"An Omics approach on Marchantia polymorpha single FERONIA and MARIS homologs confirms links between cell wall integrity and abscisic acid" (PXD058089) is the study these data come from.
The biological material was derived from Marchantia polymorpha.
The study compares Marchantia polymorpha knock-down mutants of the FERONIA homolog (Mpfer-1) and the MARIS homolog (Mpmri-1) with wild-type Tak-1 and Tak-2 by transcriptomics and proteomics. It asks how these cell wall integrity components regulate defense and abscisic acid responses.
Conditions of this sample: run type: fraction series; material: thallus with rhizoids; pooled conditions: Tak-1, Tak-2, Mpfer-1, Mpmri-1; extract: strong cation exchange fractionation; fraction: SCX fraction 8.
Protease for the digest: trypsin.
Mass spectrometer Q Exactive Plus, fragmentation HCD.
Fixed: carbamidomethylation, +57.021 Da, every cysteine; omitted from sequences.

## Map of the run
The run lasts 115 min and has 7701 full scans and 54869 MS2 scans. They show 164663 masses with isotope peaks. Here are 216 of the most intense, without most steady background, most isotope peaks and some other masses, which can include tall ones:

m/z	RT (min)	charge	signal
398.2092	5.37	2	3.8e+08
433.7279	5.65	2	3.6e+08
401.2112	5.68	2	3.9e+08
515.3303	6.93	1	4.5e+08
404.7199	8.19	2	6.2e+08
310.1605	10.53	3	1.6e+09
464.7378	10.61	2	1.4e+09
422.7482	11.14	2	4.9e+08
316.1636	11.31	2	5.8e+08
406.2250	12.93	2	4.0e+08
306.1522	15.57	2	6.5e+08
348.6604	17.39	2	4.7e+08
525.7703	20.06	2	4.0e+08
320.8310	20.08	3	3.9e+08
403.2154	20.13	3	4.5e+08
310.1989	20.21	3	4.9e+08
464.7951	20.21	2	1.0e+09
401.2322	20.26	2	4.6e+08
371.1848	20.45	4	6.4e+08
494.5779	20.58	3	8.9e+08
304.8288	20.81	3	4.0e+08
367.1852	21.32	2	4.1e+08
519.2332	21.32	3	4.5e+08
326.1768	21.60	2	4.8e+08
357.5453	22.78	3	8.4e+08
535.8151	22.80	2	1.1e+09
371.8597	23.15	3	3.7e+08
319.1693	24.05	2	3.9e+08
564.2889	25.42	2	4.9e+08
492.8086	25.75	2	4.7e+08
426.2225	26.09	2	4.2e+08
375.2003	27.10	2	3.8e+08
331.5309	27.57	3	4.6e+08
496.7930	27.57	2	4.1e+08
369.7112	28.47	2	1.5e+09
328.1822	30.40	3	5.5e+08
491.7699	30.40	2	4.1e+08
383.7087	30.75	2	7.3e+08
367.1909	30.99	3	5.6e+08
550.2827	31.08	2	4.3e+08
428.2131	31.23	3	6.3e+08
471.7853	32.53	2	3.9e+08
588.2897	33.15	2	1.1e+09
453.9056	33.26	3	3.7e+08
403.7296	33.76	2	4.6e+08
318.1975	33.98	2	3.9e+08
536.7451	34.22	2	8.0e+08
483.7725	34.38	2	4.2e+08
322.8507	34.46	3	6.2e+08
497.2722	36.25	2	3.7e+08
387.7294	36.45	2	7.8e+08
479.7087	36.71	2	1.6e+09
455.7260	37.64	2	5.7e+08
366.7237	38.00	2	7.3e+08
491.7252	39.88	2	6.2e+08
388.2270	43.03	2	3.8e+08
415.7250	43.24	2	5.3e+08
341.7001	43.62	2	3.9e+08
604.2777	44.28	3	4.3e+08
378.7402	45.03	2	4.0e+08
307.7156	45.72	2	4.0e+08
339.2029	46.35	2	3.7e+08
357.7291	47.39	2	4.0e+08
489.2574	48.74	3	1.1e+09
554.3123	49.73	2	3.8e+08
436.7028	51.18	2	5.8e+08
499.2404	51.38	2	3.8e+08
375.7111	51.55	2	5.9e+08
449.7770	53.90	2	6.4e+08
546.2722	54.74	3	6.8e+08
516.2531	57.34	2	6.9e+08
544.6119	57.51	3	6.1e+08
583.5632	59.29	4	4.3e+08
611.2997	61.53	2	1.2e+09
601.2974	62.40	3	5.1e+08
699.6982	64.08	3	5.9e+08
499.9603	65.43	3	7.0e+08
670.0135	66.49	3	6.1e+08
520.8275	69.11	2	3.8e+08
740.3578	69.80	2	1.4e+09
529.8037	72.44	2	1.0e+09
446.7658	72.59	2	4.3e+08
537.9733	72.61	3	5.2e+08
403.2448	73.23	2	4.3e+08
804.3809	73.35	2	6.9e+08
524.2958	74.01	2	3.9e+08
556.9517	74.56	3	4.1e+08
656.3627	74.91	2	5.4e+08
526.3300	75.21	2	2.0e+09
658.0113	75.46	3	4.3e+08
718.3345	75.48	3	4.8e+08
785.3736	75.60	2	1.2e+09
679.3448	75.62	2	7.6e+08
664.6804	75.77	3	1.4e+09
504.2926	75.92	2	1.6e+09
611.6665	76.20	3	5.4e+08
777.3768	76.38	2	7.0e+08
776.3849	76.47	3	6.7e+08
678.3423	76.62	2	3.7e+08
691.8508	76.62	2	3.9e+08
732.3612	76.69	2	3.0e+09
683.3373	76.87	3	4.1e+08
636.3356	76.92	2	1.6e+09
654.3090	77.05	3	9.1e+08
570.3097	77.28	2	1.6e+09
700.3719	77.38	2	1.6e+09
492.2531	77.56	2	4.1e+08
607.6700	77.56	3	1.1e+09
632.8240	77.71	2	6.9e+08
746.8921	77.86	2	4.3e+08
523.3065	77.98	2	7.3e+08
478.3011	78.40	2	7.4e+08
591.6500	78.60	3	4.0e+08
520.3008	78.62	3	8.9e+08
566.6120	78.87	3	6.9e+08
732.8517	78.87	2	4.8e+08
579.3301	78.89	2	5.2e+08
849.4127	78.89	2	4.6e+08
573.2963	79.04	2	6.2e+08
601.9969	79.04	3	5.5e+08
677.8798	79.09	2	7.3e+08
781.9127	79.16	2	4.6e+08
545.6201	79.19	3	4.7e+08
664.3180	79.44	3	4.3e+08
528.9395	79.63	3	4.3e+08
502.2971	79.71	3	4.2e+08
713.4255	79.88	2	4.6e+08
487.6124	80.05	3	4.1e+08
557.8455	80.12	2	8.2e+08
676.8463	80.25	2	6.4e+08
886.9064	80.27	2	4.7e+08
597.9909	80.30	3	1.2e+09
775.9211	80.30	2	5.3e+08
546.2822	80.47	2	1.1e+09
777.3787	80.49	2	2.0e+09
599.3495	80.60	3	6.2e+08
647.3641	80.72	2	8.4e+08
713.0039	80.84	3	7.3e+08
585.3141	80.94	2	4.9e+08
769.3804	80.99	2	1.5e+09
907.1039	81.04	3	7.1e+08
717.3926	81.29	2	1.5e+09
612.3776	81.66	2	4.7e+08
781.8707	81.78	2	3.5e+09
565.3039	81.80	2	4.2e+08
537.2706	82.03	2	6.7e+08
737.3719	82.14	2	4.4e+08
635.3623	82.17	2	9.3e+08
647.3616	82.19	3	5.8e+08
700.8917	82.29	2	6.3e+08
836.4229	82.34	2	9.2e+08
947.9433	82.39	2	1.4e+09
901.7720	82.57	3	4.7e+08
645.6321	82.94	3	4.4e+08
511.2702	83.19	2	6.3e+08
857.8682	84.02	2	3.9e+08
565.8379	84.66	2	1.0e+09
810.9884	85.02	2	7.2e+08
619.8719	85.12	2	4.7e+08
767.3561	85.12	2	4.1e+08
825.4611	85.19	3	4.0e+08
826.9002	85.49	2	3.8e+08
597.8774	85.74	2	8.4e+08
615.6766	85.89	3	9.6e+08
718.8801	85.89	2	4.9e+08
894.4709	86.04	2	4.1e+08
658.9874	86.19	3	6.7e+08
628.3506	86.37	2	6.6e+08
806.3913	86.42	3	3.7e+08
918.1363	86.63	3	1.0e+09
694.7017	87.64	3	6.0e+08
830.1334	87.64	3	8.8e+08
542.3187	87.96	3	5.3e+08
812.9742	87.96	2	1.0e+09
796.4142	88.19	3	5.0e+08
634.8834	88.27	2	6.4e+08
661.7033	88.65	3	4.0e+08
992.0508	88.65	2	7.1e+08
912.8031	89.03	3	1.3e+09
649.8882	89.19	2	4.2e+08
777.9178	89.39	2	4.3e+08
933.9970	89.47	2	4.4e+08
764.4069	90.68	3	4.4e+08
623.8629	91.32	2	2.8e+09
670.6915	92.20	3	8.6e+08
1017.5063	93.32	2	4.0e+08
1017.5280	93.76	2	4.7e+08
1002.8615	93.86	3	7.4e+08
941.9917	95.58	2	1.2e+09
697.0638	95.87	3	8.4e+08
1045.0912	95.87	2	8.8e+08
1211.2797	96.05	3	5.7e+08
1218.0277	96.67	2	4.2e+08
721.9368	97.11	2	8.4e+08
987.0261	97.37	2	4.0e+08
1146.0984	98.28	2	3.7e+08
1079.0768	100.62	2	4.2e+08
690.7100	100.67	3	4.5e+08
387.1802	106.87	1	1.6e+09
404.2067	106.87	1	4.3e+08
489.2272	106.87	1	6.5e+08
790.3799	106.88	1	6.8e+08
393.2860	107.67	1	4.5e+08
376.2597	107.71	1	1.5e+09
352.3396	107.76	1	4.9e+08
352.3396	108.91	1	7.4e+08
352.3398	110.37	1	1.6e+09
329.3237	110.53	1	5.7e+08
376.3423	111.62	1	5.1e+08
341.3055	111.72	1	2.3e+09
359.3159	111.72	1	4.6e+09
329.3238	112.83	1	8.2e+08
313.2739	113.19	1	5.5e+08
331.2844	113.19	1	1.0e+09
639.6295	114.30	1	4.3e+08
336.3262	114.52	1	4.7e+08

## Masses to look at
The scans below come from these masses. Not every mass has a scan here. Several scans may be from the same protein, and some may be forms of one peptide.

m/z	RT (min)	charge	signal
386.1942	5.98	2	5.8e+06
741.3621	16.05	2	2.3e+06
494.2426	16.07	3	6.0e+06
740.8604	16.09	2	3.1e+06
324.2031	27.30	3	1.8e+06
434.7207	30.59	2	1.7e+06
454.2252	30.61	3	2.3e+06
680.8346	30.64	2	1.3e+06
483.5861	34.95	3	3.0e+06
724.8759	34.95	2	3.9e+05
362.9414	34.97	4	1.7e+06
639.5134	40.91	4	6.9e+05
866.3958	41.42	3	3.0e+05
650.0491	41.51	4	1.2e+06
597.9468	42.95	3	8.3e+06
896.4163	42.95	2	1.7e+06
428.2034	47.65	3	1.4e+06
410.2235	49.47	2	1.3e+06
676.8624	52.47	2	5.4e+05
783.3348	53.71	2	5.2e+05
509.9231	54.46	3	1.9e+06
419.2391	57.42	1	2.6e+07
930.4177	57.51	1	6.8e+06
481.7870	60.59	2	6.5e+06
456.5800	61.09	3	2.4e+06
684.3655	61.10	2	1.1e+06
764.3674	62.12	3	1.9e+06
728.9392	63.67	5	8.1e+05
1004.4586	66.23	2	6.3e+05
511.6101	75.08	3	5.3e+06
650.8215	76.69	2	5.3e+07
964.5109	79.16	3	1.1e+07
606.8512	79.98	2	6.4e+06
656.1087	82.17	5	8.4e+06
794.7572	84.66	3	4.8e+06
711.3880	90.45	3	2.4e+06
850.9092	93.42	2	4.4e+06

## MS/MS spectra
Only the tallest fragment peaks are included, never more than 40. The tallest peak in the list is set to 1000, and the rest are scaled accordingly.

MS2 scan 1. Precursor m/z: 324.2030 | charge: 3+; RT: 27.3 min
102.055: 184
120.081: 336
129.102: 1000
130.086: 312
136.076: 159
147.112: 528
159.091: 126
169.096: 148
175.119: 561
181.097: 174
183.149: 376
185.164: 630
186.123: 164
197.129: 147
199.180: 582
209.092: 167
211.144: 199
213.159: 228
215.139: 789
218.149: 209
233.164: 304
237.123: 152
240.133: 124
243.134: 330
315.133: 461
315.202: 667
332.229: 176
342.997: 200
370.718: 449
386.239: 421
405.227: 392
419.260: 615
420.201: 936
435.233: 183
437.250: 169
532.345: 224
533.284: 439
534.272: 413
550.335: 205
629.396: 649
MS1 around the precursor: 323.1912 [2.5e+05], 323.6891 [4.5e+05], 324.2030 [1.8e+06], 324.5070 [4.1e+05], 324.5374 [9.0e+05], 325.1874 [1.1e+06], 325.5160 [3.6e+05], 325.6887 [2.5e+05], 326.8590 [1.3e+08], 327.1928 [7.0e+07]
Matches:
#1 VLEPLSGKK | 0.99
Fragment matches: 147.112 is y1+ +K | 332.229 is y3+ +GK | 419.260 is y4+ +S | 532.345 is y5+ +L | 629.396 is y6+ +P | 315.202 is y6++ | 213.159 is b2+ +VL | 129.102 is y1-H2O+ | 130.086 is y1-NH3+ | 370.718 is y7-H2O++ | 185.164 is a2+ | 386.239 is internal LSGK | 102.055 is imm(E)

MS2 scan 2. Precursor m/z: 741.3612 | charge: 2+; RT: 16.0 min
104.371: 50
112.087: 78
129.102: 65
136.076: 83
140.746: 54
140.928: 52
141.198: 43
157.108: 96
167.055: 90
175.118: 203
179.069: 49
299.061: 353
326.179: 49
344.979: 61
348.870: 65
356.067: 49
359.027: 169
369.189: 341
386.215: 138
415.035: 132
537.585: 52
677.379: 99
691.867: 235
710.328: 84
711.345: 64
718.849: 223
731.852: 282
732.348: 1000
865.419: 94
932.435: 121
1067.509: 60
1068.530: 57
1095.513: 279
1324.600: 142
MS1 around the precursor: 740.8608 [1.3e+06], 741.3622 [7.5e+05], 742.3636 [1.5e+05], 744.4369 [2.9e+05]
Matches:
#1 RTTQETGSAYPGGR via the M+1 peak | 0.90
Fragment matches: 175.118 is y1+ +R | 386.215 is y4+ +PGG | 865.419 is y9+ | 1324.600 is y13+ | 932.435 is b9+ | 1095.513 is b10+ +Y | 157.108 is y1-H2O+ | 369.189 is y4-NH3+ | 1067.509 is a10+ | 731.852 is parent-H2O++ | 732.348 is parent-NH3++ | 112.087 is imm(R-NH3) | 136.076 is imm(Y)

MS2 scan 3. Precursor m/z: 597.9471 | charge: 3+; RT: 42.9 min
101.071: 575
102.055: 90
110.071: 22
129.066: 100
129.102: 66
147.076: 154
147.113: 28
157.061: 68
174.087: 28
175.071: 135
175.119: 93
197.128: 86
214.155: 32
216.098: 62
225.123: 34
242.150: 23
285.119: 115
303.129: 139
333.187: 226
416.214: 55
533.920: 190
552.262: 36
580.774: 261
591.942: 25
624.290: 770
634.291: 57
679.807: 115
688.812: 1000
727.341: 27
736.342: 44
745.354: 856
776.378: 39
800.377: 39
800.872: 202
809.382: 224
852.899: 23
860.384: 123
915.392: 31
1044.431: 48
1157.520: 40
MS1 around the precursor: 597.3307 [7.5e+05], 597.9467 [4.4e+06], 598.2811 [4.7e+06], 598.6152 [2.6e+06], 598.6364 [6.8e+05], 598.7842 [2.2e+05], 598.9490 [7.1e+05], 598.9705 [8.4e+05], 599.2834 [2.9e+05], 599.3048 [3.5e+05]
Matches:
#1 SSQLESGSRPEWDSAR | 0.99
Fragment matches: 175.119 is y1+ +R | 333.187 is y3+ +SA | 634.291 is y5+ +WD | 860.384 is y7+ +PE | 552.262 is y9++ +SR | 580.774 is y10++ +G | 624.290 is y11++ +S | 688.812 is y12++ +E | 745.354 is y13++ +L | 809.382 is y14++ +Q | 852.899 is y15++ +S | 175.071 is b2+ +SS | 303.129 is b3+ +Q | 416.214 is b4+ +L | 216.098 is y4-NH3++ | 679.807 is y12-H2O++ | 736.342 is y13-H2O++ | 800.377 is y14-H2O++ | 800.872 is y14-NH3++ | 157.061 is b2-H2O+ | 285.119 is b3-H2O+ | 147.076 is a2+ | 591.942 is parent-H2O+++ | 214.155 is internal QL-CO | 242.150 is internal QL | 101.071 is imm(Q) | 102.055 is imm(E)

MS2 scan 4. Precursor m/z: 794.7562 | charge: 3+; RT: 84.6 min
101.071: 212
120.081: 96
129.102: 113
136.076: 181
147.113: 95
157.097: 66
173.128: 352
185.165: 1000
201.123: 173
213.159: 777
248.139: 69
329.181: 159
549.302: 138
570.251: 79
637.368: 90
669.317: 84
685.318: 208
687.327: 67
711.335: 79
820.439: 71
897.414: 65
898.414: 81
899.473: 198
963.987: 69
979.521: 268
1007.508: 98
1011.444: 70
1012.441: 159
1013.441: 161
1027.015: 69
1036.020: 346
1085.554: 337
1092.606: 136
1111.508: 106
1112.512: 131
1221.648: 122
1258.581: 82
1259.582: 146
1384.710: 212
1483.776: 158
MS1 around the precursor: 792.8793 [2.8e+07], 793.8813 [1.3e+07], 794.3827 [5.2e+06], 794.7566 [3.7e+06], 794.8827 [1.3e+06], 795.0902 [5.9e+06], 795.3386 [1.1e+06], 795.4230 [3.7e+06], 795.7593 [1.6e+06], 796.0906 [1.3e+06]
Matches:
#1 LVVGSEGTGVVYELGEGVTNFKK | 0.99
Fragment matches: 147.113 is y1+ +K | 637.368 is y5+ | 979.521 is y9+ | 1092.606 is y10+ +L | 1221.648 is y11+ +E | 1384.710 is y12+ +Y | 1483.776 is y13+ +V | 820.439 is y15++ +GV | 963.987 is y18++ +EGT | 1007.508 is y19++ +S | 1036.020 is y20++ +G | 1085.554 is y21++ +V | 213.159 is b2+ +LV | 129.102 is y1-H2O+ | 1027.015 is y20-H2O++ | 185.165 is a2+ | 157.097 is internal VG | 173.128 is internal VT-CO | 201.123 is internal VT | 120.081 is imm(F) | 136.076 is imm(Y)

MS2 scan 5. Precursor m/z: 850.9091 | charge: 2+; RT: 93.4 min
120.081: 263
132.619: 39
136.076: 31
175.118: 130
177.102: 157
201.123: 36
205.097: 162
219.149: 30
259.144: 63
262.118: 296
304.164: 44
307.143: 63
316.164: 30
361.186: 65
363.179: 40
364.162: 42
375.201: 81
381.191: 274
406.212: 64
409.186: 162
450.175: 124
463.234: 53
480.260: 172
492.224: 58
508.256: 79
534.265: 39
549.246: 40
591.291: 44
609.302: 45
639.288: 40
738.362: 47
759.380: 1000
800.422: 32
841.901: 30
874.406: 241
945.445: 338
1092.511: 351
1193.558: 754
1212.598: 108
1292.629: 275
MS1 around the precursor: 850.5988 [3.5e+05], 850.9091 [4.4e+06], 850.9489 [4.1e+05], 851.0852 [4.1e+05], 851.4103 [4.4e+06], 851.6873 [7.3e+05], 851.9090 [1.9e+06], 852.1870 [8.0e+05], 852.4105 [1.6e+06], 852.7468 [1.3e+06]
Matches:
#1 GFGFVTFADPLVCDR | 0.99
Fragment matches: 175.118 is y1+ +R | 450.175 is y3+ +CD | 549.246 is y4+ +V | 759.380 is y6+ +PL | 874.406 is y7+ +D | 945.445 is y8+ +A | 1092.511 is y9+ +F | 1193.558 is y10+ +T | 1292.629 is y11+ +V | 205.097 is b2+ +GF | 262.118 is b3+ +G | 409.186 is b4+ +F | 508.256 is b5+ +V | 609.302 is b6+ +T | 591.291 is b6-H2O+ | 738.362 is b7-H2O+ | 177.102 is a2+ | 381.191 is a4+ | 480.260 is a5+ | 841.901 is parent-H2O++ | 201.123 is internal VT | 304.164 is internal GFV | 120.081 is imm(F)

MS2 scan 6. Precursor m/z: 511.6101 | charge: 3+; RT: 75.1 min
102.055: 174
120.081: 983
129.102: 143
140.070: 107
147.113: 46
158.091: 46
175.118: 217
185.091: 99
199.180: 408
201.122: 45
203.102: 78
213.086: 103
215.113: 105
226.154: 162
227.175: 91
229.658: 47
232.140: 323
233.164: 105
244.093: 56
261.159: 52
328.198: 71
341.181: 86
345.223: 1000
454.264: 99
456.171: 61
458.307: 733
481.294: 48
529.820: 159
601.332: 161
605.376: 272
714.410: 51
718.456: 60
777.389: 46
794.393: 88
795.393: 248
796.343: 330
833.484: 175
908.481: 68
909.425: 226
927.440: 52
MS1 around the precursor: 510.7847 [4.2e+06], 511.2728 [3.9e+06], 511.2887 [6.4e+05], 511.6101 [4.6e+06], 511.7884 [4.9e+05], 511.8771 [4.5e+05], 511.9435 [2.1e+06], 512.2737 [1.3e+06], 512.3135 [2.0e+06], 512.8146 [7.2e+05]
Matches:
#1 ETENPKDLFIIGR via the M+1 peak | 0.99
Fragment matches: 175.118 is y1+ +R | 232.140 is y2+ +G | 345.223 is y3+ +I | 458.307 is y4+ +I | 229.658 is y4++ | 605.376 is y5+ +F | 718.456 is y6+ +L | 833.484 is y7+ +D | 481.294 is y8++ +K | 529.820 is y9++ +P | 927.440 is b8+ | 158.091 is y1-NH3+ | 215.113 is y2-NH3+ | 328.198 is y3-NH3+ | 213.086 is b2-H2O+ | 456.171 is b4-H2O+ | 796.343 is b7-H2O+ | 909.425 is b8-H2O+ | 102.055 is a1+ | 203.102 is a2+ | 199.180 is internal II-CO | 226.154 is internal PK | 227.175 is internal II | 233.164 is internal LF-CO | 244.093 is internal EN | 261.159 is internal LF | 341.181 is internal PKD | 454.264 is internal PKDL | 601.332 is internal PKDLF | 120.081 is imm(F)

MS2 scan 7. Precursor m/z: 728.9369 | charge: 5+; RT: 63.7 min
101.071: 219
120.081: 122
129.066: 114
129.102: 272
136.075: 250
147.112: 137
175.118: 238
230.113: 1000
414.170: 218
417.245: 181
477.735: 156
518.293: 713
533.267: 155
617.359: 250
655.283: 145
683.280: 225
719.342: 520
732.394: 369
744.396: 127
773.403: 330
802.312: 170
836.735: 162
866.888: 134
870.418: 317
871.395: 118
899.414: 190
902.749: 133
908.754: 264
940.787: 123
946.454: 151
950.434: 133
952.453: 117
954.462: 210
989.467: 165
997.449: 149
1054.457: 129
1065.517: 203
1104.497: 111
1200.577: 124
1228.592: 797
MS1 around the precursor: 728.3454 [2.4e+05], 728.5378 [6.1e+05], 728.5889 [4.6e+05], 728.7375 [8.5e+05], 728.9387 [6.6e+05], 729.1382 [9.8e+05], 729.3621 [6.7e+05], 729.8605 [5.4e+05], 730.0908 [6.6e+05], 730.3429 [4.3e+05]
Matches:
#1 NGNQMEQLDTSSSVHHN(+0.98)GLKEEVDEQDVTIER via the M+1 peak | 0.80
#2 NGNQMEQLDTSSSVHHNGLKEEVDEQDVTIER via the M+2 peak | 0.05
Fragment matches, assuming the first: 175.118 is y1+ +R | 417.245 is y3+ +IE | 518.293 is y4+ +T | 617.359 is y5+ +V | 732.394 is y6+ +D | 1104.497 is y9+ +DEQ | 989.467 is y26+++ | 414.170 is b4+ | 802.312 is b7+ +MEQ | 101.071 is imm(Q)

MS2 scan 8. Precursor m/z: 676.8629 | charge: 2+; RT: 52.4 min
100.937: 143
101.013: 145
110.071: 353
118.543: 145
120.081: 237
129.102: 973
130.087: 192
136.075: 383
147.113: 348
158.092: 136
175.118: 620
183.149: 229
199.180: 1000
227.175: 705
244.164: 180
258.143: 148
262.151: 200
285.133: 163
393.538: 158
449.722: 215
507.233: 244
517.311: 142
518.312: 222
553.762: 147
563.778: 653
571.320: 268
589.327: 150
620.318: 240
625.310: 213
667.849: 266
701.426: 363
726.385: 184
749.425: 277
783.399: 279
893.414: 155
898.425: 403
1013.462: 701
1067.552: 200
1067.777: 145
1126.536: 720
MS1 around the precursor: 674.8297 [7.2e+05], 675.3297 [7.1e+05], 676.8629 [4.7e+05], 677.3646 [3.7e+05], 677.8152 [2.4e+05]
Matches:
#1 LIIDDGHEVVSR | 0.99
Fragment matches: 175.118 is y1+ +R | 262.151 is y2+ +S | 589.327 is y5+ +EVV | 726.385 is y6+ +H | 783.399 is y7+ +G | 898.425 is y8+ +D | 449.722 is y8++ | 1013.462 is y9+ +D | 507.233 is y9++ | 1126.536 is y10+ +I | 563.778 is y10++ | 620.318 is y11++ +I | 227.175 is b2+ +LI | 158.092 is y1-NH3+ | 571.320 is y5-H2O+ | 199.180 is a2+ | 667.849 is parent-H2O++ | 110.071 is imm(H)

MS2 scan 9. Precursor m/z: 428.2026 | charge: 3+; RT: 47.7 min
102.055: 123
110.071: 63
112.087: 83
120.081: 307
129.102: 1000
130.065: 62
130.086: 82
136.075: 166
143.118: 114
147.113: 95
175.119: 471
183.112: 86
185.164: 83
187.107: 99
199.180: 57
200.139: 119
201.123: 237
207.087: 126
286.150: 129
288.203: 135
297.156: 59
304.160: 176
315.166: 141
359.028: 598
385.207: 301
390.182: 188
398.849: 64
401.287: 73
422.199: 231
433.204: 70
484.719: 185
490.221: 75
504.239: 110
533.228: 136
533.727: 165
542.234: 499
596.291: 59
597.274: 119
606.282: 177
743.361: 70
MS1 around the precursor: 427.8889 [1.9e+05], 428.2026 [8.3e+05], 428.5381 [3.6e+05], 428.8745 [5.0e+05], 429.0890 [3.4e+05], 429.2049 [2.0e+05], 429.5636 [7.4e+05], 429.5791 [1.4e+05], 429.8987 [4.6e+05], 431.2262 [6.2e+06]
Matches:
#1 QMMLKM(+15.99)EAER | 0.75
#2 QMM(+15.99)LKMEAER | 0.10
Fragment matches, assuming the first: 175.119 is y1+ +R | 304.160 is y2+ +E | 504.239 is y4+ +EA | 390.182 is b6++ | 490.221 is b8++ +EA | 286.150 is y2-H2O+ | 422.199 is parent-H2O+++ | 102.055 is imm(E) | 112.087 is imm(R-NH3)

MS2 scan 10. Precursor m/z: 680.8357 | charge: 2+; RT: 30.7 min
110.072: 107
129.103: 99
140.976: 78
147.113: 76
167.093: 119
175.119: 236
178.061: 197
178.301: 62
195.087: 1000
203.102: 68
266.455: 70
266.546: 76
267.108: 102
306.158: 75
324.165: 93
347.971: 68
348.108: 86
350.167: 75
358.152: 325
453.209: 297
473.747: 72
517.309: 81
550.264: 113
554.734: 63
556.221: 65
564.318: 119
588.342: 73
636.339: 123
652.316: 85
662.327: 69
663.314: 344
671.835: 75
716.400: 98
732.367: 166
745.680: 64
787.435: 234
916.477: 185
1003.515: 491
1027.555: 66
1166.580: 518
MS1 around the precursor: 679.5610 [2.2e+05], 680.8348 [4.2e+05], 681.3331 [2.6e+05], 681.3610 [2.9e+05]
Matches:
#1 GHYSEAQASAAIR | 0.99
Fragment matches: 175.119 is y1+ +R | 517.309 is y5+ | 588.342 is y6+ +A | 716.400 is y7+ +Q | 787.435 is y8+ +A | 916.477 is y9+ +E | 1003.515 is y10+ +S | 1166.580 is y11+ +Y | 652.316 is y12++ +H | 195.087 is b2+ +GH | 358.152 is b3+ +Y | 556.221 is b5-H2O+ | 167.093 is a2+ | 671.835 is parent-H2O++ | 110.072 is imm(H)

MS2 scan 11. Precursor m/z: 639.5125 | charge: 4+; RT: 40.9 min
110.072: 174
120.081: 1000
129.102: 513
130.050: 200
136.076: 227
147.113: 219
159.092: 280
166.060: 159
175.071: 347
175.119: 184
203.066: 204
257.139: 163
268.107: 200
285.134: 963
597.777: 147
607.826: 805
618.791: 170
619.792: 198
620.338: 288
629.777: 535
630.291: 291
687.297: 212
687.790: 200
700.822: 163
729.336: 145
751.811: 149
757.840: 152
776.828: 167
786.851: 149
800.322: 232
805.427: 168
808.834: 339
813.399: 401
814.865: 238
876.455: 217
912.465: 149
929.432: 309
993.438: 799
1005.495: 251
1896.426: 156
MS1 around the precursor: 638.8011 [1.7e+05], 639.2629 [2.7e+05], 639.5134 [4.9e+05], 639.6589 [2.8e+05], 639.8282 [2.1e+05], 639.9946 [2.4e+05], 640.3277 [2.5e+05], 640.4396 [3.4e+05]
Matches:
#1 DSGGSWNSFNEDSGGGHDNSRPM(+15.99)K via the M+1 peak | 0.75
#2 DSGGSWNSFNEDSGGGH(+15.99)DNSRPMK via the M+1 peak | 0.10
Fragment matches, assuming the first: 147.113 is y1+ +K | 629.777 is y12++ | 687.297 is y13++ +D | 751.811 is y14++ +E | 808.834 is y15++ +N | 203.066 is b2+ +DS | 129.102 is y1-H2O+ | 597.777 is y12-CH4SO++ | 800.322 is y15-NH3++ | 175.071 is a2+ | 110.072 is imm(H) | 120.081 is imm(F) | 159.092 is imm(W)

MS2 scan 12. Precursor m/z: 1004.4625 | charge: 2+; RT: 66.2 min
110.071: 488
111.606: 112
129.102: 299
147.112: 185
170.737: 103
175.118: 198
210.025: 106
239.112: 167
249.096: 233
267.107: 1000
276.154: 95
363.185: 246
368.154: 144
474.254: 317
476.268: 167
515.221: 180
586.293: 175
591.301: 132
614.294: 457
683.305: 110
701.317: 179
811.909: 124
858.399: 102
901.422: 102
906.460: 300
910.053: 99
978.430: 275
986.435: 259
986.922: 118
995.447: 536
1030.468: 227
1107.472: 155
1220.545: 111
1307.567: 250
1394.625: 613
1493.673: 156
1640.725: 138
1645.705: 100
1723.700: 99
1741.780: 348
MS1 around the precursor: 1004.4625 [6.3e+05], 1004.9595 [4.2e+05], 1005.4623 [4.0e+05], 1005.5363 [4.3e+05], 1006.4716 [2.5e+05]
Matches:
#1 HETFVSSLESGNEDLSEK | 0.99
Fragment matches: 147.112 is y1+ +K | 276.154 is y2+ +E | 363.185 is y3+ +S | 476.268 is y4+ +L | 591.301 is y5+ +D | 978.430 is y9+ | 1107.472 is y10+ +E | 1220.545 is y11+ +L | 1307.567 is y12+ +S | 1394.625 is y13+ +S | 1493.673 is y14+ +V | 1640.725 is y15+ +F | 1741.780 is y16+ +T | 267.107 is b2+ +HE | 368.154 is b3+ +T | 515.221 is b4+ +F | 614.294 is b5+ +V | 701.317 is b6+ +S | 901.422 is b8+ +SL | 1030.468 is b9+ +E | 1645.705 is b15+ | 129.102 is y1-H2O+ | 249.096 is b2-H2O+ | 683.305 is b6-H2O+ | 239.112 is a2+ | 586.293 is a5+ | 995.447 is parent-H2O++ | 110.071 is imm(H)

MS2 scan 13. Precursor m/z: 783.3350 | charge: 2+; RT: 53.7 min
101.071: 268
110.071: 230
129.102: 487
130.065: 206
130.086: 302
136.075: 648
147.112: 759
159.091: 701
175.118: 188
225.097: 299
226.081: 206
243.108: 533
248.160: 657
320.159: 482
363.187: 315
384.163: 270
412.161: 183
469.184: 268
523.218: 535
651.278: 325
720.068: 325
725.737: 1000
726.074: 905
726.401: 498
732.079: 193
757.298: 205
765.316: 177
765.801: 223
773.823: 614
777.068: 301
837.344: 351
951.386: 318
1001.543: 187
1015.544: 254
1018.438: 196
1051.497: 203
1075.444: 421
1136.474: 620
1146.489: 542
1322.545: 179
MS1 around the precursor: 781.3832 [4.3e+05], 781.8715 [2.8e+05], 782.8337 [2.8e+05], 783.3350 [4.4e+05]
Matches:
#1 QNWGQNWQCDTK via the M+1 peak | 0.99
Fragment matches: 147.112 is y1+ +K | 248.160 is y2+ +T | 363.187 is y3+ +D | 523.218 is y4+ +C | 651.278 is y5+ +Q | 837.344 is y6+ +W | 951.386 is y7+ +N | 1136.474 is y9+ +GQ | 1322.545 is y10+ +W | 243.108 is b2+ +QN | 129.102 is y1-H2O+ | 130.086 is y1-NH3+ | 225.097 is b2-H2O+ | 226.081 is b2-NH3+ | 412.161 is b3-NH3+ | 469.184 is b4-NH3+ | 101.071 is a1+ | 773.823 is parent-H2O++ | 159.091 is imm(W)

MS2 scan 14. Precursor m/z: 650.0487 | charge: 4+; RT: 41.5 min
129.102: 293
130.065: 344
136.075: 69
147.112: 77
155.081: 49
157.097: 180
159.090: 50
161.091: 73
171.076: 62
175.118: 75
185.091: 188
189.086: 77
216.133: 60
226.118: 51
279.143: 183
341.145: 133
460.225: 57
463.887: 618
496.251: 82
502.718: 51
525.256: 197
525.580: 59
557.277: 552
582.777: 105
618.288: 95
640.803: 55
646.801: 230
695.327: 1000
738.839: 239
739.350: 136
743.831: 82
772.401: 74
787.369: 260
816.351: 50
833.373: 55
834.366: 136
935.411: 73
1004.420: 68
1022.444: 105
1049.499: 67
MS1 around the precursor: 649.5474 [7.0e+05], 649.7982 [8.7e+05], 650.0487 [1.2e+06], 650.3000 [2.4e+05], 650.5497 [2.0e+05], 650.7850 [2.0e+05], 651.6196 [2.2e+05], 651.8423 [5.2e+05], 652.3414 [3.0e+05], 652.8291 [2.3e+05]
Matches:
#1 TSEKDSWTSPSPGADGGYSKPGGGGGR via the M+2 peak | 0.99
Fragment matches: 175.118 is y1+ +R | 460.225 is y6+ | 557.277 is y7+ +P | 279.143 is y7++ | 772.401 is y9+ +SK | 1049.499 is y12+ +GGY | 525.256 is y12++ | 582.777 is y13++ +D | 618.288 is y14++ +A | 646.801 is y15++ +G | 695.327 is y16++ +P | 463.887 is y16+++ | 738.839 is y17++ +S | 787.369 is y18++ +P | 189.086 is b2+ +TS | 834.366 is b7+ | 935.411 is b8+ +T | 1022.444 is b9+ +S | 171.076 is b2-H2O+ | 816.351 is b7-H2O+ | 1004.420 is b9-H2O+ | 502.718 is b9-H2O++ | 161.091 is a2+ | 155.081 is internal PG | 157.097 is internal SP-CO | 185.091 is internal SP | 216.133 is internal SK | 226.118 is internal PGA | 341.145 is internal PGAD | 136.075 is imm(Y) | 159.090 is imm(W)

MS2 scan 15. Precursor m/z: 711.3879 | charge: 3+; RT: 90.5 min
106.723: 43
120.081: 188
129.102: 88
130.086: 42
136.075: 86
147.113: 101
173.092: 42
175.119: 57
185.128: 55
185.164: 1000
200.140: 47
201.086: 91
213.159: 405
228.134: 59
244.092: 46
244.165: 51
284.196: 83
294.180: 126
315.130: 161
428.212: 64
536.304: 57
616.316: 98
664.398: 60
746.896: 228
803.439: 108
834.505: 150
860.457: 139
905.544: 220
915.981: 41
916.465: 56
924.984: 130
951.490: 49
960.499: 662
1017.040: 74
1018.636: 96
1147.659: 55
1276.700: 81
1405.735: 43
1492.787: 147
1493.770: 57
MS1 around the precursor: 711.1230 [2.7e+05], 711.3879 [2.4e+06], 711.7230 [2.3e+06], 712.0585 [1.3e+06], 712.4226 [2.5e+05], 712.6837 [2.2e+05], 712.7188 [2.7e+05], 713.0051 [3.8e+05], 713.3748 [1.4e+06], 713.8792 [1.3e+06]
Matches:
#1 VIAENLSEEEIAGLKEIFK | 0.99
Fragment matches: 147.113 is y1+ +K | 294.180 is y2+ +F | 536.304 is y4+ +EI | 664.398 is y5+ +K | 834.505 is y7+ +GL | 905.544 is y8+ +A | 1018.636 is y9+ +I | 1147.659 is y10+ +E | 1276.700 is y11+ +E | 1492.787 is y13+ +SE | 746.896 is y13++ | 803.439 is y14++ +L | 860.457 is y15++ +N | 924.984 is y16++ +E | 960.499 is y17++ +A | 1017.040 is y18++ +I | 213.159 is b2+ +VI | 284.196 is b3+ +A | 129.102 is y1-H2O+ | 130.086 is y1-NH3+ | 915.981 is y16-H2O++ | 916.465 is y16-NH3++ | 951.490 is y17-H2O++ | 185.164 is a2+ | 173.092 is internal AE-CO | 185.128 is internal IA | 200.140 is internal NL-CO | 201.086 is internal AE | 228.134 is internal NL | 244.092 is internal EN | 315.130 is internal AEN | 428.212 is internal IAEN | 120.081 is imm(F)

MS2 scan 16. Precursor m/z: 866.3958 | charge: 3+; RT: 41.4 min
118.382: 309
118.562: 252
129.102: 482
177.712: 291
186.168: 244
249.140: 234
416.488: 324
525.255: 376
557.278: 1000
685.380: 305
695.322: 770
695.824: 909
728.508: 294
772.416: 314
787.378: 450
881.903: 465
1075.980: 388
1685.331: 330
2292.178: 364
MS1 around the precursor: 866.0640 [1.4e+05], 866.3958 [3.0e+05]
Matches:
#1 TSEKDSWTSPSPGADGGYSKPGGGGGR via the M+2 peak | 0.60
Fragment matches: 557.278 is y7+ | 685.380 is y8+ +K | 772.416 is y9+ +S | 525.255 is y12++ +GGY | 695.322 is y16++ | 787.378 is y18++ +PS | 695.824 is y16++ M+1

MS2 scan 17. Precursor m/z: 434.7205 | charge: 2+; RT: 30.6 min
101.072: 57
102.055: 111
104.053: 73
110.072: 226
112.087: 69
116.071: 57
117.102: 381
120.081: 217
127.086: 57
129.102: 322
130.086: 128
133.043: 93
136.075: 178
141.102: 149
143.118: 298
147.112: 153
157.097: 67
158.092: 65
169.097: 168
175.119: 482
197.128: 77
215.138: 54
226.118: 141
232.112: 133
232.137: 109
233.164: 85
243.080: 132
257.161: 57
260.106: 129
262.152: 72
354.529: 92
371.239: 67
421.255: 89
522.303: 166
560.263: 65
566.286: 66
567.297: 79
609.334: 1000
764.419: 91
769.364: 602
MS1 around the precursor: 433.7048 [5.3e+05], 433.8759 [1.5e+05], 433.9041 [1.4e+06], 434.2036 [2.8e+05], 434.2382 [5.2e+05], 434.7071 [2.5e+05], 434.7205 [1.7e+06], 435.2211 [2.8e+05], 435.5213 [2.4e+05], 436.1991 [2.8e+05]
Matches:
#1 VCSTFVR | 0.99
Fragment matches: 175.119 is y1+ +R | 421.255 is y3+ +FV | 522.303 is y4+ +T | 609.334 is y5+ +S | 769.364 is y6+ +C | 260.106 is b2+ +VC | 158.092 is y1-NH3+ | 257.161 is y2-NH3+ | 232.112 is a2+ | 112.087 is imm(R-NH3) | 120.081 is imm(F) | 133.043 is imm(C(cam))

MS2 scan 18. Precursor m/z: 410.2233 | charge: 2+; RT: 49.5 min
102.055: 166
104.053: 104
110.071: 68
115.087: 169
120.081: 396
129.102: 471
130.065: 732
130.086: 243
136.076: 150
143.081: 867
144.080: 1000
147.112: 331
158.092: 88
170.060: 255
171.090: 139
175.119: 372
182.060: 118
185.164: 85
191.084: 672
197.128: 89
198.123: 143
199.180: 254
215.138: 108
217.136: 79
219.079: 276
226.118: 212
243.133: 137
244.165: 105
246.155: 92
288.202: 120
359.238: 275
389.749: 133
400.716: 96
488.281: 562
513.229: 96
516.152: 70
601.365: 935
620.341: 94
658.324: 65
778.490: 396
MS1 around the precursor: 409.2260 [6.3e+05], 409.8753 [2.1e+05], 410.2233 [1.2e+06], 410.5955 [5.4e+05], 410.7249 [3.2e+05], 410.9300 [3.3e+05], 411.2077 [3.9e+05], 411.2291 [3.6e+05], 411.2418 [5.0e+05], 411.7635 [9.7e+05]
Matches:
#1 SMIELAR | 0.98
Fragment matches: 175.119 is y1+ +R | 246.155 is y2+ +A | 359.238 is y3+ +L | 488.281 is y4+ +E | 601.365 is y5+ +I | 219.079 is b2+ +SM | 158.092 is y1-NH3+ | 191.084 is a2+ | 102.055 is imm(E) | 104.053 is imm(M)

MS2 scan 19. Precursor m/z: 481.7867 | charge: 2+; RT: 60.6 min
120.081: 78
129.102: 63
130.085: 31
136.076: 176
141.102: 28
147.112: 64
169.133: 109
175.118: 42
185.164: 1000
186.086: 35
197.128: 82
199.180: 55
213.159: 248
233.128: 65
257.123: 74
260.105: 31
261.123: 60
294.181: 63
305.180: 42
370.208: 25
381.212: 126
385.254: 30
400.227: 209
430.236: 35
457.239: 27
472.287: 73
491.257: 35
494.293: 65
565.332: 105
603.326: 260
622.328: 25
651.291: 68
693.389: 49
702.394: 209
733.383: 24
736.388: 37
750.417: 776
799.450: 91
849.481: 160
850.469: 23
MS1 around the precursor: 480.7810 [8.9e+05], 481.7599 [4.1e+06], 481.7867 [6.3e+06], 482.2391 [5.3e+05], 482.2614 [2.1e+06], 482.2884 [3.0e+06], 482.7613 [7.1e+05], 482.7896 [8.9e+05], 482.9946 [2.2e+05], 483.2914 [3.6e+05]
Matches:
#1 LVGQALSFK | 0.99
Fragment matches: 147.112 is y1+ +K | 294.181 is y2+ +F | 381.212 is y3+ +S | 494.293 is y4+ +L | 565.332 is y5+ +A | 693.389 is y6+ +Q | 750.417 is y7+ +G | 849.481 is y8+ +V | 213.159 is b2+ +LV | 129.102 is y1-H2O+ | 130.085 is y1-NH3+ | 733.383 is y7-NH3+ | 185.164 is a2+ | 186.086 is internal GQ | 257.123 is internal GQA | 370.208 is internal GQAL | 120.081 is imm(F)

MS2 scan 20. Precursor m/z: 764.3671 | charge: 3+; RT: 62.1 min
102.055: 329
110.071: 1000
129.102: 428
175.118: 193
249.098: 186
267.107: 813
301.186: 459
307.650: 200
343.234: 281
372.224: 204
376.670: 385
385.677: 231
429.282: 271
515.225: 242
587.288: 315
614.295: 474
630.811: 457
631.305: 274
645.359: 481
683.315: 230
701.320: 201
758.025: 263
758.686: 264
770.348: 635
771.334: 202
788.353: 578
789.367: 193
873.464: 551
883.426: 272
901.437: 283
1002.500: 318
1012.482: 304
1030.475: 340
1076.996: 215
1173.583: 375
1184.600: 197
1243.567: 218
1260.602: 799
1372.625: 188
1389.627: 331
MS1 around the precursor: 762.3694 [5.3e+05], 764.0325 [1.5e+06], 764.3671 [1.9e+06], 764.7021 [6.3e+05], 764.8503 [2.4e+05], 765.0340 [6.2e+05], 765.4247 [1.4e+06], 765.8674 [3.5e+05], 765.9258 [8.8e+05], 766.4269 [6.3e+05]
Matches:
#1 HETFVSSLESGNEDLSEKGPK via the M+1 peak | 0.99
Fragment matches: 301.186 is y3+ +GPK | 429.282 is y4+ +K | 645.359 is y6+ +SE | 873.464 is y8+ +DL | 1002.500 is y9+ +E | 1173.583 is y11+ +GN | 587.288 is y11++ | 1260.602 is y12+ +S | 630.811 is y12++ | 1389.627 is y13+ +E | 1012.482 is y19++ | 1076.996 is y20++ +E | 267.107 is b2+ +HE | 515.225 is b4+ +TF | 614.295 is b5+ +V | 307.650 is b5++ | 701.320 is b6+ +S | 788.353 is b7+ +S | 901.437 is b8+ +L | 1030.475 is b9+ +E | 129.102 is y1-H2O+ | 1243.567 is y12-NH3+ | 1372.625 is y13-NH3+ | 249.098 is b2-H2O+ | 683.315 is b6-H2O+ | 770.348 is b7-H2O+ | 385.677 is b7-H2O++ | 883.426 is b8-H2O+ | 758.025 is parent-H2O+++ | 102.055 is imm(E) | 110.071 is imm(H)

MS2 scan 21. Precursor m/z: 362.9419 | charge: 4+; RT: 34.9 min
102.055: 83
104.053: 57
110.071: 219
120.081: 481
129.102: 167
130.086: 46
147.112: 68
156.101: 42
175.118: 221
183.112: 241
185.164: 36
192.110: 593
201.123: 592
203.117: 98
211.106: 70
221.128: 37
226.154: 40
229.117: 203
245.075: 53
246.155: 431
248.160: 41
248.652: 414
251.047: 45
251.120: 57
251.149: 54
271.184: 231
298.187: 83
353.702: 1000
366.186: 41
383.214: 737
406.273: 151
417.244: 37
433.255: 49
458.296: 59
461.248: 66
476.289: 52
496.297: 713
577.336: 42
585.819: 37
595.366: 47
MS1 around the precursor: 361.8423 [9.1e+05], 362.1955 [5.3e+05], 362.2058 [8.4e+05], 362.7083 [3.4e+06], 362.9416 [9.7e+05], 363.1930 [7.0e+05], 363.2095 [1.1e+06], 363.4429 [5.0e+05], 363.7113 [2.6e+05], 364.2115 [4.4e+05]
Matches:
#1 FMDEDPKKPLTK | 0.85
Fragment matches: 147.112 is y1+ +K | 248.160 is y2+ +T | 458.296 is y4+ +PL | 406.273 is y7++ +PKK | 271.184 is y7+++ | 585.819 is y10++ +DED | 129.102 is y1-H2O+ | 130.086 is y1-NH3+ | 251.120 is a2+ | 102.055 is imm(E) | 104.053 is imm(M) | 120.081 is imm(F)

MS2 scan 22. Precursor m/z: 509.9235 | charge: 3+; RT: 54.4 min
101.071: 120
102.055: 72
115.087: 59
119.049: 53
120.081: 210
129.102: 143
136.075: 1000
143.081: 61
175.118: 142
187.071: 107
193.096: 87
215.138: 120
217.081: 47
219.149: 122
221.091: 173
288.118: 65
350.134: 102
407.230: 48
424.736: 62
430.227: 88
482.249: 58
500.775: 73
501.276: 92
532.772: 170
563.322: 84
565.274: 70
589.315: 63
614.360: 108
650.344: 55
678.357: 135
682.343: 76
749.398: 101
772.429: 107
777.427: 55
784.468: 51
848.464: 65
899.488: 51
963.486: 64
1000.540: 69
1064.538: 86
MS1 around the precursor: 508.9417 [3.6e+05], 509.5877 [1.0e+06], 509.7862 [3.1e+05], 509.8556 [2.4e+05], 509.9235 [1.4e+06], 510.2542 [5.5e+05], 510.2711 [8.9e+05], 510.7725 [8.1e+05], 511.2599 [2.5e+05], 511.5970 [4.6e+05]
Matches:
#1 YGEITDAVIM(+15.99)KDR via the M+1 peak | 0.99
Fragment matches: 175.118 is y1+ +R | 565.274 is y4+ +M(+15.99)KD | 678.357 is y5+ +I | 777.427 is y6+ +V | 848.464 is y7+ +A | 424.736 is y7++ | 963.486 is y8+ +D | 482.249 is y8++ | 1064.538 is y9+ +T | 532.772 is y9++ | 589.315 is y10++ +I | 682.343 is y12++ +GE | 221.091 is b2+ +YG | 350.134 is b3+ +E | 501.276 is y4-CH4SO+ | 614.360 is y5-CH4SO+ | 784.468 is y7-CH4SO+ | 899.488 is y8-CH4SO+ | 1000.540 is y9-CH4SO+ | 500.775 is y9-CH4SO++ | 650.344 is y12-CH4SO++ | 193.096 is a2+ | 187.071 is internal GE | 215.138 is internal IT | 217.081 is internal TD | 288.118 is internal TDA | 102.055 is imm(E) | 136.075 is imm(Y)

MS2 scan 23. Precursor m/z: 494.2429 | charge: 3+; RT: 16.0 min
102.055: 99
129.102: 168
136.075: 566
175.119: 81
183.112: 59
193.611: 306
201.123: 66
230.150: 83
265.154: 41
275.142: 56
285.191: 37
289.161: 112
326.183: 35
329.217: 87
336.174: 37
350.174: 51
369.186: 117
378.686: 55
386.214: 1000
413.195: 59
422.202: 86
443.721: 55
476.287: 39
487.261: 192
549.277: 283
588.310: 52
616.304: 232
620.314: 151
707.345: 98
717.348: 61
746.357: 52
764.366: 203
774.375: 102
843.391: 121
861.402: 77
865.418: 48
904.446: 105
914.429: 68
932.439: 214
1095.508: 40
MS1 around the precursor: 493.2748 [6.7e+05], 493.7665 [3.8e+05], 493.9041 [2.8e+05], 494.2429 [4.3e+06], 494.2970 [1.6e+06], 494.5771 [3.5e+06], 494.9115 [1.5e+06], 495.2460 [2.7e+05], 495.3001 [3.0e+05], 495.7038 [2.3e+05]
Matches:
#1 RTTQETGSAYPGGR | 0.99
Fragment matches: 175.119 is y1+ +R | 289.161 is y3+ +GG | 386.214 is y4+ +P | 193.611 is y4++ | 549.277 is y5+ +Y | 275.142 is y5++ | 620.314 is y6+ +A | 707.345 is y7+ +S | 764.366 is y8+ +G | 865.418 is y9+ +T | 487.261 is b4+ | 616.304 is b5+ +E | 717.348 is b6+ +T | 774.375 is b7+ +G | 861.402 is b8+ +S | 932.439 is b9+ +A | 1095.508 is b10+ +Y | 369.186 is y4-NH3+ | 746.357 is y8-H2O+ | 350.174 is b6-H2O++ | 378.686 is b7-H2O++ | 843.391 is b8-H2O+ | 422.202 is b8-H2O++ | 914.429 is b9-H2O+ | 588.310 is a5+ | 904.446 is a9+ | 102.055 is imm(E) | 136.075 is imm(Y)

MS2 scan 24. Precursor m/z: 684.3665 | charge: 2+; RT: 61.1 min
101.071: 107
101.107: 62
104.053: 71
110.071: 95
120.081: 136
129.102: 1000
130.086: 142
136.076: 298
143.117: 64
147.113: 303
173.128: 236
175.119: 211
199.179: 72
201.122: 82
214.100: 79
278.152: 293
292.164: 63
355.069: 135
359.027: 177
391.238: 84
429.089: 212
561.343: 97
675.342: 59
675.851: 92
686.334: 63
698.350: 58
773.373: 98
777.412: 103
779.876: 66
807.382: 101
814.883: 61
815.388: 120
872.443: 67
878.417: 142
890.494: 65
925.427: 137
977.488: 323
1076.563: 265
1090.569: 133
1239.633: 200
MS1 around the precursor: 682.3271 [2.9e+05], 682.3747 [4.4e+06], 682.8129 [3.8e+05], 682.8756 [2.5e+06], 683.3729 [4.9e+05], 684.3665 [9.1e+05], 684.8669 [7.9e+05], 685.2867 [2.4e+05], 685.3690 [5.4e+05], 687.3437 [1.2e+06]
Matches:
#1 KYGEITDAVIMK | 0.99
Fragment matches: 147.113 is y1+ +K | 278.152 is y2+ +M | 391.238 is y3+ +I | 561.343 is y5+ +AV | 777.412 is y7+ +TD | 890.494 is y8+ +I | 1076.563 is y10+ +GE | 1239.633 is y11+ +Y | 292.164 is b2+ +KY | 807.382 is b7+ | 878.417 is b8+ +A | 977.488 is b9+ +V | 1090.569 is b10+ +I | 129.102 is y1-H2O+ | 130.086 is y1-NH3+ | 675.342 is b6-NH3+ | 101.107 is a1+ | 675.851 is parent-NH3++ | 104.053 is imm(M) | 136.076 is imm(Y)

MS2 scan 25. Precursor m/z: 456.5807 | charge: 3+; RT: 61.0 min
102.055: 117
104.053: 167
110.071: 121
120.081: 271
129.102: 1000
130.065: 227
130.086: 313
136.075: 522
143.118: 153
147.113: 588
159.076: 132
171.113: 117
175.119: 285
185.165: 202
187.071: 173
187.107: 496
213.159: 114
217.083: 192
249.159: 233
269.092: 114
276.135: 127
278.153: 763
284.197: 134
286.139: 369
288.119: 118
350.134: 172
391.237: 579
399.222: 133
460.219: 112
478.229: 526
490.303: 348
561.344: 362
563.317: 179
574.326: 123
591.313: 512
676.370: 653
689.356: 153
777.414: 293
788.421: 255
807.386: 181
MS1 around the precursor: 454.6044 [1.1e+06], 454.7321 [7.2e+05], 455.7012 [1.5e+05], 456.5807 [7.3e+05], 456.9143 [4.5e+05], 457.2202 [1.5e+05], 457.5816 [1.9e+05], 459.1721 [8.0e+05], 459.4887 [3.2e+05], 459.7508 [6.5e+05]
Same neutral mass as scan 24, in a different charge state and at about the same time. The peaks in common include scan 24's b7+, y1+, y2+, y3+, y5+ and y7+.
Matches:
#1 KYGEITDAVIMK | 0.99
Fragment matches: 147.113 is y1+ +K | 278.153 is y2+ +M | 391.237 is y3+ +I | 490.303 is y4+ +V | 561.344 is y5+ +A | 676.370 is y6+ +D | 777.414 is y7+ +T | 478.229 is b4+ | 591.313 is b5+ +I | 807.386 is b7+ +TD | 129.102 is y1-H2O+ | 130.086 is y1-NH3+ | 460.219 is b4-H2O+ | 563.317 is a5+ | 143.118 is internal AV-CO | 159.076 is internal GE-CO | 171.113 is internal AV | 185.165 is internal VI-CO | 187.071 is internal GE | 213.159 is internal VI | 217.083 is internal TD | 284.197 is internal AVI | 286.139 is internal DAV | 288.119 is internal TDA | 350.134 is internal YGE | 399.222 is internal DAVI | 102.055 is imm(E) | 104.053 is imm(M) | 136.075 is imm(Y)

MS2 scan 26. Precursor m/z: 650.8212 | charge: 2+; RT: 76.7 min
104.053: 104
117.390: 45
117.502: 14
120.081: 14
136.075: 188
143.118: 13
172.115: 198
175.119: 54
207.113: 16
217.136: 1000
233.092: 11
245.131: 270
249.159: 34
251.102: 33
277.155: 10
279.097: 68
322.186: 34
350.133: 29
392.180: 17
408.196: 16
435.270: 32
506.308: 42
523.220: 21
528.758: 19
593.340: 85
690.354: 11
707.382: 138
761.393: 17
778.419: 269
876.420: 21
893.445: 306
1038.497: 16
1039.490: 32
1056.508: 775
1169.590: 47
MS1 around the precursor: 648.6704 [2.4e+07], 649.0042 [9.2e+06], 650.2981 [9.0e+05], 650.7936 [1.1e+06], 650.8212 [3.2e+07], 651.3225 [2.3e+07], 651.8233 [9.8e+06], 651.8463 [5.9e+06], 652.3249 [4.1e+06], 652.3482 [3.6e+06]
Matches:
#1 MIYDANSALFR | 0.99
Fragment matches: 175.119 is y1+ +R | 322.186 is y2+ +F | 435.270 is y3+ +L | 506.308 is y4+ +A | 593.340 is y5+ +S | 707.382 is y6+ +N | 778.419 is y7+ +A | 893.445 is y8+ +D | 1056.508 is y9+ +Y | 528.758 is y9++ | 1169.590 is y10+ +I | 245.131 is b2+ +MI | 408.196 is b3+ +Y | 523.220 is b4+ +D | 690.354 is y6-NH3+ | 761.393 is y7-NH3+ | 876.420 is y8-NH3+ | 1038.497 is y9-H2O+ | 1039.490 is y9-NH3+ | 217.136 is a2+ | 249.159 is internal IY-CO | 251.102 is internal YD-CO | 277.155 is internal IY | 279.097 is internal YD | 350.133 is internal YDA | 392.180 is internal IYD | 104.053 is imm(M) | 120.081 is imm(F) | 136.075 is imm(Y)

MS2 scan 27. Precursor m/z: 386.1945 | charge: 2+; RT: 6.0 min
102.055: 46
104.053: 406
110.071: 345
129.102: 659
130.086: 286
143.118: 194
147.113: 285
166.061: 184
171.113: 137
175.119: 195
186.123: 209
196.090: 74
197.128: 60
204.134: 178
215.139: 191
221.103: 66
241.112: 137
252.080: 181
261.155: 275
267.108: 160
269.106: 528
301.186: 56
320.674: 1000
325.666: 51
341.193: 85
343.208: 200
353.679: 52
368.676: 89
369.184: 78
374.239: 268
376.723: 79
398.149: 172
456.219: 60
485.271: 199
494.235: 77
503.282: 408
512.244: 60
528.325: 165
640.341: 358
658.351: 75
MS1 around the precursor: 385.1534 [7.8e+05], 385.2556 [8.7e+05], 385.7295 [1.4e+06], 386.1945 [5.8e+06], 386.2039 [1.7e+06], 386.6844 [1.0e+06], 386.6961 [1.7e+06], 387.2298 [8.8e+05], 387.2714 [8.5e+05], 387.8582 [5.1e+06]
Matches:
#1 MHELGGK | 0.99
Fragment matches: 147.113 is y1+ +K | 204.134 is y2+ +G | 261.155 is y3+ +G | 374.239 is y4+ +L | 503.282 is y5+ +E | 640.341 is y6+ +H | 320.674 is y6++ | 269.106 is b2+ +MH | 398.149 is b3+ +E | 129.102 is y1-H2O+ | 130.086 is y1-NH3+ | 186.123 is y2-H2O+ | 485.271 is y5-H2O+ | 241.112 is a2+ | 143.118 is internal LG-CO | 171.113 is internal LG | 267.108 is internal HE | 102.055 is imm(E) | 104.053 is imm(M) | 110.071 is imm(H)

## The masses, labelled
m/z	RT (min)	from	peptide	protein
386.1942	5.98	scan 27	MHELGGK	RRM domain-containing protein (A0AAF6AV14)
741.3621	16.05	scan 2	RTTQETGSAYPGGR via the M+1 peak	RRM domain-containing protein (A0AAF6AV14)
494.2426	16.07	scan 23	RTTQETGSAYPGGR	RRM domain-containing protein (A0AAF6AV14)
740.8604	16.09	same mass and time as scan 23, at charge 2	RTTQETGSAYPGGR	RRM domain-containing protein (A0AAF6AV14)
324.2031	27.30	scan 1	VLEPLSGKK	Enoyl reductase (ER) domain-containing protein (A0A176VPZ6)
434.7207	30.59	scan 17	VCSTFVR	Zinc finger CCCH domain-containing protein 19 (A0AAF6B7U4)
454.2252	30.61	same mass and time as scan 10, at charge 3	GHYSEAQASAAIR	non-specific serine/threonine protein kinase (A0A176VNU7)
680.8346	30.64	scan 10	GHYSEAQASAAIR	non-specific serine/threonine protein kinase (A0A176VNU7)
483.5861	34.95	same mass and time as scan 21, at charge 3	FMDEDPKKPLTK	Zinc finger CCCH domain-containing protein 19 (A0AAF6B7U4)
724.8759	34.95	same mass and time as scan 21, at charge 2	FMDEDPKKPLTK	Zinc finger CCCH domain-containing protein 19 (A0AAF6B7U4)
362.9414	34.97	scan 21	FMDEDPKKPLTK	Zinc finger CCCH domain-containing protein 19 (A0AAF6B7U4)
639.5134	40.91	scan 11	DSGGSWNSFNEDSGGGHDNSRPM(+15.99)K via the M+1 peak (site uncertain)	Zinc finger CCCH domain-containing protein 19 (A0AAF6B7U4)
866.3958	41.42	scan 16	TSEKDSWTSPSPGADGGYSKPGGGGGR via the M+2 peak (uncertain)	Zinc finger CCCH domain-containing protein 19 (A0AAF6B7U4), if the peptide is right
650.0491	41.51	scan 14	TSEKDSWTSPSPGADGGYSKPGGGGGR via the M+2 peak	Zinc finger CCCH domain-containing protein 19 (A0AAF6B7U4)
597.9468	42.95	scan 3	SSQLESGSRPEWDSAR	Zinc finger CCCH domain-containing protein 19 (A0AAF6B7U4)
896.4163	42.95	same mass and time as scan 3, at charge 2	SSQLESGSRPEWDSAR	Zinc finger CCCH domain-containing protein 19 (A0AAF6B7U4)
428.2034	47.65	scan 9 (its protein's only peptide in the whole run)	QMMLKM(+15.99)EAER (site uncertain)	Cilia- and flagella-associated protein 45 (A0AAF6AWY7) (rests on one peptide)
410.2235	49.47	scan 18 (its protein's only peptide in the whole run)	SMIELAR	Uncharacterized protein (A0A176VVE4) (rests on one peptide)
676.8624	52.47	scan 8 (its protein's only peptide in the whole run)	LIIDDGHEVVSR	Translation initiation factor 3 N-terminal domain-containing protein (A0AAF6AZE4) (rests on one peptide)
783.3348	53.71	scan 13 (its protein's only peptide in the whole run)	QNWGQNWQCDTK via the M+1 peak	Expansin (A0AAF6B727) (rests on one peptide)
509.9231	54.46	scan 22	YGEITDAVIM(+15.99)KDR via the M+1 peak	RRM domain-containing protein (A0AAF6AV14)
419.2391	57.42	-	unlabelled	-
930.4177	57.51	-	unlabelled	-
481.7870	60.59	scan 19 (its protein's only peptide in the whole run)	LVGQALSFK	Expansin (A0AAF6B727) (rests on one peptide)
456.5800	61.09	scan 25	KYGEITDAVIMK	RRM domain-containing protein (A0AAF6AV14)
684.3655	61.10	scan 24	KYGEITDAVIMK	RRM domain-containing protein (A0AAF6AV14)
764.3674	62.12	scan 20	HETFVSSLESGNEDLSEKGPK via the M+1 peak	Zinc finger CCCH domain-containing protein 19 (A0AAF6B7U4)
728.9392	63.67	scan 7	NGNQMEQLDTSSSVHHN(+0.98)GLKEEVDEQDVTIER via the M+1 peak (uncertain)	Zinc finger CCCH domain-containing protein 19 (A0AAF6B7U4)
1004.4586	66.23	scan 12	HETFVSSLESGNEDLSEK	Zinc finger CCCH domain-containing protein 19 (A0AAF6B7U4)
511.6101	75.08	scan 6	ETENPKDLFIIGR via the M+1 peak	non-specific serine/threonine protein kinase (A0A176VNU7)
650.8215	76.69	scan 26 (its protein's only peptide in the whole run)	MIYDANSALFR	Wound-responsive family protein (A0A176VJ82) (rests on one peptide)
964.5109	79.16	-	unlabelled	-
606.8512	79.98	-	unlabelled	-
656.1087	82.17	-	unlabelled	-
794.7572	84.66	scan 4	LVVGSEGTGVVYELGEGVTNFKK	Enoyl reductase (ER) domain-containing protein (A0A176VPZ6)
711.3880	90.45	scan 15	VIAENLSEEEIAGLKEIFK	non-specific serine/threonine protein kinase (A0A176VNU7)
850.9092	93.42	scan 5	GFGFVTFADPLVCDR	RRM domain-containing protein (A0AAF6AV14)

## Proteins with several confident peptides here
- Scans 1 and 4: 2 peptides of Enoyl reductase (ER) domain-containing protein (AXG93_4321s1030, A0A176VPZ6). These scans cover residues 176-198 and 411-419 of its 448 residues.
- Scans 2, 5, 22, 23, 24, 25 and 27: 5 peptides of RRM domain-containing protein (Mp_1g27850, A0AAF6AV14). These scans cover residues 250-263, 270-284, 380-386 and 397-410 of its 581 residues.
- Scans 3, 7, 11, 12, 14, 17, 20 and 21: 8 peptides of Zinc finger CCCH domain-containing protein 19 (Mp_4g08690, A0AAF6B7U4). These scans cover residues 297-328, 339-359, 775-786, 931-937, 1142-1157, 1528-1554 and 1567-1590 of its 1620 residues. Scan 16 may belong here too.
- Scans 6, 10 and 15: 3 peptides of non-specific serine/threonine protein kinase (AXG93_4382s1030, A0A176VNU7). These scans cover residues 38-50, 140-152 and 351-369 of its 517 residues.
- Scans 13 and 19: 2 peptides of Expansin (Mp_4g06560, A0AAF6B727). These scans cover residues 212-232 of its 263 residues.